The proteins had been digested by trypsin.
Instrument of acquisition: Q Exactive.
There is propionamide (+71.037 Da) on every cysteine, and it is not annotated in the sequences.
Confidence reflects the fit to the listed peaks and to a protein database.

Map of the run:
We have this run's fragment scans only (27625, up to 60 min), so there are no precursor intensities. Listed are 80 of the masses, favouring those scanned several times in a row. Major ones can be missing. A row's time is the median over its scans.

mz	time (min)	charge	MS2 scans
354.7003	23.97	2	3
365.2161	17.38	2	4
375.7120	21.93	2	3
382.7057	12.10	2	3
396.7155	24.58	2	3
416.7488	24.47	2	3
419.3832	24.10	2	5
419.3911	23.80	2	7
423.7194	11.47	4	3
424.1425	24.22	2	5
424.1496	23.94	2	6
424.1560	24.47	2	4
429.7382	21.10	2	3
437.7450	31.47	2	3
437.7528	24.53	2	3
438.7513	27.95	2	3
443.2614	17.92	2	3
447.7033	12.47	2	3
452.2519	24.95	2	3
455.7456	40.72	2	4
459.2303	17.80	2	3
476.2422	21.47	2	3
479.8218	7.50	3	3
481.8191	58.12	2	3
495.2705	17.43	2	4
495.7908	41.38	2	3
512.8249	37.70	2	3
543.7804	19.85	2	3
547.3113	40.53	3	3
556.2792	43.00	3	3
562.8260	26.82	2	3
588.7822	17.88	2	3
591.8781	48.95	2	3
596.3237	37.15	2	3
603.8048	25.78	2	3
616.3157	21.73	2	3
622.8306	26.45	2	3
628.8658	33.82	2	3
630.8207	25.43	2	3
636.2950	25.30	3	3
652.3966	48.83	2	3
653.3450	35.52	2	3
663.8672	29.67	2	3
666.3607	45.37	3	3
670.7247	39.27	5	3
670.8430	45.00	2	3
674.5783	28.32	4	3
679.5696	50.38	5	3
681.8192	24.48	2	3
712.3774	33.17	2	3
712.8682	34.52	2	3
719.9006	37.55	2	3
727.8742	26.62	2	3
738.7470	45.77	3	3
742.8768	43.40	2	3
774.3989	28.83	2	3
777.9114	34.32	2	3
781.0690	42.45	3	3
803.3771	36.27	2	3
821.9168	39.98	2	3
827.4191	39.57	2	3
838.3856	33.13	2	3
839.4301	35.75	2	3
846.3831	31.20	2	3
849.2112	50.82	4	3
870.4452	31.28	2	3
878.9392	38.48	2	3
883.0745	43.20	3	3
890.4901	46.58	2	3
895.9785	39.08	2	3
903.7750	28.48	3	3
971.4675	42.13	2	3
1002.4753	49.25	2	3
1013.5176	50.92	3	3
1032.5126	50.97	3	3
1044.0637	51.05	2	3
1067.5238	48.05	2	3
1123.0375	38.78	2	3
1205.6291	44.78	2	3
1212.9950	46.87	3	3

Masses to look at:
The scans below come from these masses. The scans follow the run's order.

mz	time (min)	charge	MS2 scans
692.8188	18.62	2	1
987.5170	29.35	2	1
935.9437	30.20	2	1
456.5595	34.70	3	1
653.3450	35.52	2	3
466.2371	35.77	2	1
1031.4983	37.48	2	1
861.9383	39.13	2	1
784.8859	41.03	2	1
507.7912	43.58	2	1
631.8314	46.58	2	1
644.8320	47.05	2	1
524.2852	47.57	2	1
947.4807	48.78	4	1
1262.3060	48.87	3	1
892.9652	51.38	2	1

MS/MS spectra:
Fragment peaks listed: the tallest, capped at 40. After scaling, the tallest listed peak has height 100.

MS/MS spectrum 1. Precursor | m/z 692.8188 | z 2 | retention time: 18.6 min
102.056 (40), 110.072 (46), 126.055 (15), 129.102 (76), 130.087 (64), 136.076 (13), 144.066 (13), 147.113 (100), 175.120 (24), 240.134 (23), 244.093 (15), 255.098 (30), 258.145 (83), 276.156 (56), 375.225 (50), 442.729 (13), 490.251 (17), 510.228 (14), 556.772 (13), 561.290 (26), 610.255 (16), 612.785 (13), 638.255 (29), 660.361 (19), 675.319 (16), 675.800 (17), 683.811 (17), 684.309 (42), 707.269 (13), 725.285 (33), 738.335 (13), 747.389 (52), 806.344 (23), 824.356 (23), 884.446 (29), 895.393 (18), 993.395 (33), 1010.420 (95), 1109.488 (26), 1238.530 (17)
Explained peaks: imm(E) 102.06 | imm(H) 110.07 | y1-H2O+ 129.10 | y1-NH3+ 130.09 | b1+ 144.07 | y1+ 147.11 | internal EN 244.09 | b2-H2O+ 255.10 | y2-H2O+ 258.15 | y2+ 276.16 | y3+ 375.23 | y8++ 442.73 | y4+ 490.25 | y10++ 556.77 | y5+ 561.29 | a5+ 610.26 | y11-NH3++ 612.79 | b5+ 638.26 | y6+ 660.36 | parent-H2O++ 683.81 | parent-NH3++ 684.31 | b6-H2O+ 707.27 | b6+ 725.29 | y7+ 747.39 | b7-H2O+ 806.34 | b7+ 824.36 | y8+ 884.45 | b8+ 895.39 | b9-NH3+ 993.40 | b9+ 1010.42 | b10+ 1109.49 | b11+ 1238.53
Assignment: (ac)-TENNHSVADVEK
ID confidence: very high, 99%
Runners-up: none

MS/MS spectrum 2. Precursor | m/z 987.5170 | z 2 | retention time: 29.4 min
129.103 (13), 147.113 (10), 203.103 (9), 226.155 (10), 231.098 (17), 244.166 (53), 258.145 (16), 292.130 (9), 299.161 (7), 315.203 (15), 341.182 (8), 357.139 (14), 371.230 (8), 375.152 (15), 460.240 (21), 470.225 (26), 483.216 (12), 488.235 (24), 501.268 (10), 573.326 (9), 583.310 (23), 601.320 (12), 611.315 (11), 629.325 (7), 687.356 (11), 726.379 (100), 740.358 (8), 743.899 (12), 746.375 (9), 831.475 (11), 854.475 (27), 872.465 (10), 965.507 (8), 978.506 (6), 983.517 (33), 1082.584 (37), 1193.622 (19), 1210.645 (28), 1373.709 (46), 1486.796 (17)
Explained peaks: y1-H2O+ 129.10 | y1+ 147.11 | a2+ 203.10 | y2-H2O+ 226.16 | b2+ 231.10 | y2+ 244.17 | internal EK 258.15 | internal YQ 292.13 | y3+ 315.20 | b4-H2O+ 357.14 | internal SGLL 371.23 | b4+ 375.15 | a5+ 460.24 | b5-H2O+ 470.23 | internal PGAGEA 483.22 | b5+ 488.24 | y5+ 501.27 | a6+ 573.33 | b6-H2O+ 583.31 | b6+ 601.32 | y7-H2O+ 611.32 | y7+ 629.33 | y13++ 687.36 | y8+ 726.38 | y14++ 743.90 | b7-H2O+ 746.38 | y9+ 854.48 | y17++ 872.47 | y10-H2O+ 965.51 | parent-H2O++ 978.51 | y10+ 983.52 | y11+ 1082.58 | y12-NH3+ 1193.62 | y12+ 1210.65 | y13+ 1373.71 | y14+ 1486.80
Assignment: TESGLLYQVEKPGAGEAPK
ID confidence: very high, 99%
Runners-up: none

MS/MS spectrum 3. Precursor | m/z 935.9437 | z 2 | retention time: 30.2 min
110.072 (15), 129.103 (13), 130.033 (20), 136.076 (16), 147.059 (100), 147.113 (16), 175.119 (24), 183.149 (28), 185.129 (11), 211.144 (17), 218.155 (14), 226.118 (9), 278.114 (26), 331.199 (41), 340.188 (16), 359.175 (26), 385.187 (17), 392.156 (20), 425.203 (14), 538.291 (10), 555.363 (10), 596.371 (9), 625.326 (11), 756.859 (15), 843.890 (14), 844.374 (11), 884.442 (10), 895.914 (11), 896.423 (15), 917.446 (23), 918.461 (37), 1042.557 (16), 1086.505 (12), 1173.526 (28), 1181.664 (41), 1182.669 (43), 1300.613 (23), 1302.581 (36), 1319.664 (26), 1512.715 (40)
Explained peaks: y1-H2O+ 129.10 | imm(Y) 136.08 | y1+ 147.11 | b2+ 185.13 | internal PIE 340.19 | b3+ 359.18 | y3+ 425.20 | y4+ 538.29 | y5+ 625.33 | y14++ 756.86 | y15++ 843.89 | y8+ 884.44 | y10+ 1086.51 | y11+ 1173.53 | y12+ 1302.58 | y14+ 1512.72
Assignment: IACPIESSDTSASLYDK
ID confidence: very high, 99%
Runners-up: none

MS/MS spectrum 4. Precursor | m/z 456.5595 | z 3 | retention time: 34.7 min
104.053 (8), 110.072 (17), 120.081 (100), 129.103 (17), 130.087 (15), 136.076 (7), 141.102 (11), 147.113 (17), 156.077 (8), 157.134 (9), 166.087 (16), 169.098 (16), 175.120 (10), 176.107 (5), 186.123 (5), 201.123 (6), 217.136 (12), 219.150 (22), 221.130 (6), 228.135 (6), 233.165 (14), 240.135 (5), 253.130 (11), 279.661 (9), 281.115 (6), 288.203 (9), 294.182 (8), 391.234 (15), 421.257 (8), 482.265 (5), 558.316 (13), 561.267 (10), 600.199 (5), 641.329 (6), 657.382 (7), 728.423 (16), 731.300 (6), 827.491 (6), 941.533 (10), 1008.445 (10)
Explained peaks: imm(H) 110.07 | imm(F) 120.08 | y1-H2O+ 129.10 | y1-NH3+ 130.09 | imm(Y) 136.08 | y1+ 147.11 | a2+ 219.15 | y2+ 294.18 | y3+ 391.23 | y9++ 561.27 | y5+ 641.33 | y8+ 1008.45
Assignment: VFLDDHSYPFK
ID confidence: very high, 99%
Runners-up: none

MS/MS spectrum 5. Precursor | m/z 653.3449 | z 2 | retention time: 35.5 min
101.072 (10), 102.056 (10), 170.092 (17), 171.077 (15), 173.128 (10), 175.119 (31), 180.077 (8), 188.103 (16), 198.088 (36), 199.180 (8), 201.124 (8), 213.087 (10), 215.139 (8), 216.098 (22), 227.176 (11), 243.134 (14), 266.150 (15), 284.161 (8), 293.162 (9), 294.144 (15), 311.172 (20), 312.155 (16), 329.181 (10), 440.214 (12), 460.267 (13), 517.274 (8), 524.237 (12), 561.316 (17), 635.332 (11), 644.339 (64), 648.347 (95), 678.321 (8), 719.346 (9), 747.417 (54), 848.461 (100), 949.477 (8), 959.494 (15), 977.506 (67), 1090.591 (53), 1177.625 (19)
Explained peaks: a1+ 101.07 | imm(E) 102.06 | internal SL-CO 173.13 | y1+ 175.12 | a2+ 188.10 | b2-H2O+ 198.09 | internal SL 201.12 | internal LE-CO 215.14 | b2+ 216.10 | internal LE 243.13 | b3-H2O+ 311.17 | b3-NH3+ 312.16 | b3+ 329.18 | b4-H2O+ 440.21 | y3+ 460.27 | y4+ 561.32 | parent-H2O++ 644.34 | y5+ 648.35 | y6+ 747.42 | y7+ 848.46 | y8-H2O+ 959.49 | y8+ 977.51 | y9+ 1090.59 | y10+ 1177.63
Assignment: QSLETVSTWVR
ID confidence: very high, 99%
Runners-up: none

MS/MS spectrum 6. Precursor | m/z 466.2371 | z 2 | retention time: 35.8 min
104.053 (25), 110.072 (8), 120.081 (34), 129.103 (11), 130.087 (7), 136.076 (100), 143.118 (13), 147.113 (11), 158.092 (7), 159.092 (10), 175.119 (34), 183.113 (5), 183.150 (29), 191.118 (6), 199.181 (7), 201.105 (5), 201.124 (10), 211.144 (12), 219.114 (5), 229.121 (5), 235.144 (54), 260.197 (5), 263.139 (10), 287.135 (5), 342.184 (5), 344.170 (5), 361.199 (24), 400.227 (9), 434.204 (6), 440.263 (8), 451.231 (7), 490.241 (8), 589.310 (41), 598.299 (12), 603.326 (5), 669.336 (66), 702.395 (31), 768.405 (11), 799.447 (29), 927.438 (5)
Explained peaks: imm(F) 120.08 | imm(Y) 136.08 | y1-NH3+ 158.09 | y1+ 175.12 | internal AF-CO 191.12 | internal AF 219.11 | a2+ 235.14 | b2+ 263.14 | y2-NH3+ 287.14 | y3-NH3+ 434.20 | y3+ 451.23 | y4+ 598.30 | y5+ 669.34 | y6+ 768.41
Assignment: YVAFFER
ID confidence: very high, 99%
Runners-up: none

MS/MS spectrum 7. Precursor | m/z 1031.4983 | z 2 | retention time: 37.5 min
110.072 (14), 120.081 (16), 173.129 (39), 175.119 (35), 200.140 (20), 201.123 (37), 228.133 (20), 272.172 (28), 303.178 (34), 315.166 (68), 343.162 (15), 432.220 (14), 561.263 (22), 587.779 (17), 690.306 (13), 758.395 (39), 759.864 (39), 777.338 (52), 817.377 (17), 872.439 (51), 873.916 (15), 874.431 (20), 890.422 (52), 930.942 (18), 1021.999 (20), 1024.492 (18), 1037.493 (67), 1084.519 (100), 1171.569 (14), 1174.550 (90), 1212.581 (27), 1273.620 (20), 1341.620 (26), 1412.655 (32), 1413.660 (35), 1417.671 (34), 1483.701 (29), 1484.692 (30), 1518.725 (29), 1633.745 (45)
Explained peaks: imm(H) 110.07 | imm(F) 120.08 | a2+ 173.13 | y1+ 175.12 | internal LN-CO 200.14 | b2+ 201.12 | internal LN 228.13 | y2+ 303.18 | b3+ 315.17 | internal NID 343.16 | y3+ 432.22 | y4+ 561.26 | y9++ 587.78 | y5+ 690.31 | y13++ 759.86 | y6+ 777.34 | y14++ 817.38 | y15++ 873.92 | y7+ 890.42 | y16++ 930.94 | parent-H2O++ 1022.00 | y8+ 1037.49 | b11+ 1171.57 | y9+ 1174.55 | y10+ 1273.62 | y12+ 1417.67 | b14-NH3+ 1483.70 | b14-NH3+ iso1 1484.69 | y13+ 1518.73 | y14+ 1633.75
Assignment: SLNIDTGSVHFLSEEEQR as its M+1 isotope
ID confidence: very high, 99%
Runners-up: none

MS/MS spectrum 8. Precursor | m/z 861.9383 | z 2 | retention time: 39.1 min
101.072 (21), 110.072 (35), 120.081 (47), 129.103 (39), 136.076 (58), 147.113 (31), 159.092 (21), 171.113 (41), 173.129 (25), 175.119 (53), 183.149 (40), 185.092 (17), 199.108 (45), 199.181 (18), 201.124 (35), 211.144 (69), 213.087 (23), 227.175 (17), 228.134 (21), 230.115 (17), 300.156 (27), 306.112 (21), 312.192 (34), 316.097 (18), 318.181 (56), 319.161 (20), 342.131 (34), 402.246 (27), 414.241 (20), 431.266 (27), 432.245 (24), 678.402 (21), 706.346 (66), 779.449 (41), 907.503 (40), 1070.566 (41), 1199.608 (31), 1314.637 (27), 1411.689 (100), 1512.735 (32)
Explained peaks: -
Assignment: no peptide assigned

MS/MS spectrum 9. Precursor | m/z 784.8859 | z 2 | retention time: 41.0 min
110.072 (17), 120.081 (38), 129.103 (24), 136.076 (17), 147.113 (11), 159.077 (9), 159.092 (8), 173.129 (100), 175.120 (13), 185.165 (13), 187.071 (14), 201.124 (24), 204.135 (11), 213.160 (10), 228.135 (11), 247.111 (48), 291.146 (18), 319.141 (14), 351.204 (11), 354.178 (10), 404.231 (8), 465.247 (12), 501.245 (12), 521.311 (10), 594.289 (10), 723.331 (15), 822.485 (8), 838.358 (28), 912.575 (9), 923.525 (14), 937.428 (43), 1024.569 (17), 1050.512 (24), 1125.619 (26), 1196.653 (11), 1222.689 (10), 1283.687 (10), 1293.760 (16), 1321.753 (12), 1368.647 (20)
Explained peaks: imm(F) 120.08 | y1-H2O+ 129.10 | y1+ 147.11 | a2+ 173.13 | internal IV-CO 185.17 | b2+ 201.12 | y2+ 204.14 | internal IV 213.16 | internal IGG 228.14 | internal NFG 319.14 | y3+ 351.20 | b5-H2O+ 354.18 | y4+ 465.25 | b6-H2O+ 501.25 | y5+ 594.29 | y6+ 723.33 | y7+ 838.36 | y8+ 937.43 | y9+ 1050.51 | y13+ 1368.65
Assignment: SIGGGFIVDEENFGK
ID confidence: moderate, 75%
Runners-up: SLGGGFIVDEENFGK, very low, 25%

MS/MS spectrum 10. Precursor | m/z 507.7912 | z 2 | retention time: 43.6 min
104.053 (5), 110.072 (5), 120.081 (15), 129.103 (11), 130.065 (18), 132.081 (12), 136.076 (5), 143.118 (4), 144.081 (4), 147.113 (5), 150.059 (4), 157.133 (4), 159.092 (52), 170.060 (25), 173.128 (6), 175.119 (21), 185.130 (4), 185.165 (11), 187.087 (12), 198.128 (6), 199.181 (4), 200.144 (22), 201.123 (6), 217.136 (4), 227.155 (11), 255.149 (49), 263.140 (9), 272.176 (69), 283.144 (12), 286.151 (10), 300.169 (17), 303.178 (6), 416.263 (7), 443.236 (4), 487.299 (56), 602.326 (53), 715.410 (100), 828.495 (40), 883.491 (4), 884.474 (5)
Explained peaks: internal AL-CO 157.13 | imm(W) 159.09 | y1+ 175.12 | internal AL 185.13 | a2+ 272.18 | y2-NH3+ 286.15 | b2+ 300.17 | y2+ 303.18 | y3+ 416.26 | y4+ 487.30 | y5+ 602.33 | y6+ 715.41 | y7+ 828.50
Assignment: WLIDALQR
ID confidence: very high, 99%
Runners-up: none

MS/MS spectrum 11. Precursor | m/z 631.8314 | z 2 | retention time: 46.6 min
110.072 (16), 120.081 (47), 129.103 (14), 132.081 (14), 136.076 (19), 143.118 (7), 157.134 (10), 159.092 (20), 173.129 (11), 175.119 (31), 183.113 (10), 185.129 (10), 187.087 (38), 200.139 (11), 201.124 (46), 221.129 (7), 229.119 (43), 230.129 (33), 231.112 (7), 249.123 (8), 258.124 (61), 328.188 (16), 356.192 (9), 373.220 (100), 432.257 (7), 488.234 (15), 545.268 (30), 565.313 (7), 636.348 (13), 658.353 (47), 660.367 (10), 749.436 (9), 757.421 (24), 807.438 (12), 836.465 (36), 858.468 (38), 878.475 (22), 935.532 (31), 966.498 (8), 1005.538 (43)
Explained peaks: imm(F) 120.08 | imm(W) 159.09 | internal TV-CO 173.13 | y1+ 175.12 | internal TV-H2O 183.11 | internal TV 201.12 | internal FT-CO 221.13 | a2+ 230.13 | internal FT-H2O 231.11 | internal FT 249.12 | b2+ 258.12 | y3-NH3+ 356.19 | y3+ 373.22 | b4-H2O+ 488.23 | y5+ 545.27 | y6+ 658.35 | y7+ 757.42 | y8+ 858.47 | y9+ 1005.54
Assignment: AWFTVLGDPTR
ID confidence: very high, 99%
Runners-up: none

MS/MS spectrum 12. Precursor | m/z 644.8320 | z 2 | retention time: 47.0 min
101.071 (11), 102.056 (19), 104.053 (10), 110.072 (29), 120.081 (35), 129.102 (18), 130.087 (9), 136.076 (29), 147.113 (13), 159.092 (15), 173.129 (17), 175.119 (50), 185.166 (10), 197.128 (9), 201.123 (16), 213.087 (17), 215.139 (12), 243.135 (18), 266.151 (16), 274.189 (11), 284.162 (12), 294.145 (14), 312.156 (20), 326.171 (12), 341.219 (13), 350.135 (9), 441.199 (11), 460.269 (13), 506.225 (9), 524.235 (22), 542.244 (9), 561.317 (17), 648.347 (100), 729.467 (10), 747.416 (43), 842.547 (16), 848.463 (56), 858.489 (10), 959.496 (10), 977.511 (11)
Relative to scan 5, the neutral mass is about 17.03 Da lighter. The peaks in common include scan 5's y1+, y3+, y4+, y5+, y6+, y7+ and y8+. Shifted by that mass: scan 5's b3+ to 312.16.
Explained peaks: imm(Q) 101.07 | imm(E) 102.06 | imm(W) 159.09 | internal SL-CO 173.13 | y1+ 175.12 | internal SL 201.12 | internal LE-CO 215.14 | internal LE 243.14 | y2+ 274.19 | a3+ 284.16 | b3-H2O+ 294.15 | b3+ 312.16 | b4+ 441.20 | y3+ 460.27 | b5-H2O+ 524.24 | b5+ 542.24 | y4+ 561.32 | y5+ 648.35 | y6+ 747.42 | y7+ 848.46 | y8-H2O+ 959.50 | y8+ 977.51
Assignment: (pyro)-QSLETVSTWVR
ID confidence: very high, 99%
Runners-up: none

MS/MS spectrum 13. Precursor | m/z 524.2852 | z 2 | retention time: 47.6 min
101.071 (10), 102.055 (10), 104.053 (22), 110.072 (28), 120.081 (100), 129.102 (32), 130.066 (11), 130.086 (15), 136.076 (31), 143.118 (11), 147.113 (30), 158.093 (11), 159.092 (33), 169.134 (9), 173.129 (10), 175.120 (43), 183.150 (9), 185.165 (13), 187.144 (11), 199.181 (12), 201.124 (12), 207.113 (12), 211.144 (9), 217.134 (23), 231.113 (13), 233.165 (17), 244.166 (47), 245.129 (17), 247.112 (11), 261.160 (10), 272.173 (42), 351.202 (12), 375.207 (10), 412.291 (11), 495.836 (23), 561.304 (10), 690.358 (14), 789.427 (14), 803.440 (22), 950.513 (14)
Explained peaks: imm(E) 102.06 | imm(F) 120.08 | y1-NH3+ 158.09 | imm(W) 159.09 | y1+ 175.12 | a2+ 217.13 | b2+ 245.13 | y5+ 690.36 | y6+ 803.44 | y7+ 950.51
Assignment: PFLESWLR
ID confidence: very high, 99%
Runners-up: none

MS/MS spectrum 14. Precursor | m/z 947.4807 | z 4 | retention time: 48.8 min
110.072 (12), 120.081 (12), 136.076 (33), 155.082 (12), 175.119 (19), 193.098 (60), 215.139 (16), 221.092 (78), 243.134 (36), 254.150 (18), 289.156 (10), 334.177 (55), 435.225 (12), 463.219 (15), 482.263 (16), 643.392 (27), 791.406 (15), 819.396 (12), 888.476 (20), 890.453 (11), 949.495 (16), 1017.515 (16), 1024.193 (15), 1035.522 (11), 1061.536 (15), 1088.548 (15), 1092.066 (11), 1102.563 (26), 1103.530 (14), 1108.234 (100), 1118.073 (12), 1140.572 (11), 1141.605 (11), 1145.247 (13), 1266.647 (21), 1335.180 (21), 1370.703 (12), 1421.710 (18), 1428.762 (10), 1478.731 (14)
Explained peaks: imm(H) 110.07 | imm(Y) 136.08 | internal PG 155.08 | y1+ 175.12 | a2+ 193.10 | internal LE-CO 215.14 | b2+ 221.09 | internal LE 243.13 | internal PGV 254.15 | b3+ 334.18 | a4+ 435.23 | b4+ 463.22 | internal PGVLD 482.26 | y6+ 643.39 | y8+ 888.48 | y24+++ 890.45 | y17++ 949.50 | y9+ 1017.52 | y19++ 1035.52 | y10+ 1088.55 | y20++ 1092.07 | y31+++ 1108.23 | y21++ 1141.61 | y23++ 1266.65 | y24++ 1335.18 | y25++ 1370.70 | y13+ 1428.76 | y27++ 1478.73
Assignment: GYLEPGVLDTAHSYVIGDRPTDVQLAENMGIQGLR as its M+2 isotope
ID confidence: very high, 99%
Runners-up: none

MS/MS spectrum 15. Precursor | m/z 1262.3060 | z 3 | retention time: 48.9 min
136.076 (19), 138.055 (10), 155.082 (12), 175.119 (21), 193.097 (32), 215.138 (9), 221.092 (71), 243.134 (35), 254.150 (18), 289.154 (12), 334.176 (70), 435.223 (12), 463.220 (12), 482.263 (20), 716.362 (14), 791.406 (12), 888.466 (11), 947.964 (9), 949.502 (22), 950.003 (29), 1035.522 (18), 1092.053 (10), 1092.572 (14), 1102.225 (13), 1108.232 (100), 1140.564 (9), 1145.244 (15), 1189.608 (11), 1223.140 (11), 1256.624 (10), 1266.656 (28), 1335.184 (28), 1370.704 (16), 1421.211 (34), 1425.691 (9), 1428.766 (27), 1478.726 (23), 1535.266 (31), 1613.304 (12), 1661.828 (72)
Explained peaks: imm(Y) 136.08 | internal PG 155.08 | y1+ 175.12 | a2+ 193.10 | internal LE-CO 215.14 | b2+ 221.09 | internal LE 243.13 | internal PGV 254.15 | b3+ 334.18 | a4+ 435.22 | b4+ 463.22 | internal PGVLD 482.26 | b7+ 716.36 | y8+ 888.47 | y17++ 949.50 | y17++ iso1 950.00 | y19++ 1035.52 | y20++ 1092.05 | y22++ 1223.14 | parent-NH3+++ 1256.62 | y23++ 1266.66 | y24++ 1335.18 | y25++ 1370.70 | y26++ 1421.21 | y13+ 1428.77 | y27++ 1478.73 | y28++ 1535.27 | y30++ 1613.30 | y31++ 1661.83
Assignment: GYLEPGVLDTAHSYVIGDRPTDVQLAENMGIQGLR
ID confidence: very high, 99%
Runners-up: none

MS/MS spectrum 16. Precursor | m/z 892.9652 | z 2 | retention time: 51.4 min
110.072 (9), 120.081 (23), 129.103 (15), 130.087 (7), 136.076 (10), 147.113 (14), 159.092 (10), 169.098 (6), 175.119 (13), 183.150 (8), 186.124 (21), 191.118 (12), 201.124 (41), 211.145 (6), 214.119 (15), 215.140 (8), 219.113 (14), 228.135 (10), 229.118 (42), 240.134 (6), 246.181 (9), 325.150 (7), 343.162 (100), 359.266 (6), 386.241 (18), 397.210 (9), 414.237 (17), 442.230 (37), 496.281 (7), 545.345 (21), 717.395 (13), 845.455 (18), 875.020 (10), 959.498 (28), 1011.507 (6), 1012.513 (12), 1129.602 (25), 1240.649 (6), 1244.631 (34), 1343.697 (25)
Explained peaks: y1-H2O+ 129.10 | y1-NH3+ 130.09 | y1+ 147.11 | imm(W) 159.09 | internal NV-CO 186.12 | a2+ 201.12 | internal NV 214.12 | internal LN 228.14 | b2+ 229.12 | y2+ 246.18 | b3-H2O+ 325.15 | b3+ 343.16 | y3+ 359.27 | a4+ 414.24 | b4+ 442.23 | y4+ 545.35 | y6+ 717.40 | y8+ 845.46 | y9+ 959.50 | y11+ 1129.60 | y12+ 1244.63 | y13+ 1343.70
Assignment: DLNVVDGINGAGDWLVK
ID confidence: very high, 99%
Runners-up: none

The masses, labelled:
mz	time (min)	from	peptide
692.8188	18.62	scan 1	(ac)-TENNHSVADVEK
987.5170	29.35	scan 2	TESGLLYQVEKPGAGEAPK
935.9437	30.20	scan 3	IACPIESSDTSASLYDK
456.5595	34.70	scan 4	VFLDDHSYPFK
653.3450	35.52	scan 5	QSLETVSTWVR
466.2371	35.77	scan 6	YVAFFER
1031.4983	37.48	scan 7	SLNIDTGSVHFLSEEEQR as its M+1 isotope
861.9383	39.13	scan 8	no label
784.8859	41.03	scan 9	SIGGGFIVDEENFGK (I or L uncertain)
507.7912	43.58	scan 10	WLIDALQR
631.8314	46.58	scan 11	AWFTVLGDPTR
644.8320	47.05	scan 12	(pyro)-QSLETVSTWVR
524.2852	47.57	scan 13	PFLESWLR
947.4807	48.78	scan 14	GYLEPGVLDTAHSYVIGDRPTDVQLAENMGIQGLR as its M+2 isotope
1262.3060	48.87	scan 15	GYLEPGVLDTAHSYVIGDRPTDVQLAENMGIQGLR
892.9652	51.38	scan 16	DLNVVDGINGAGDWLVK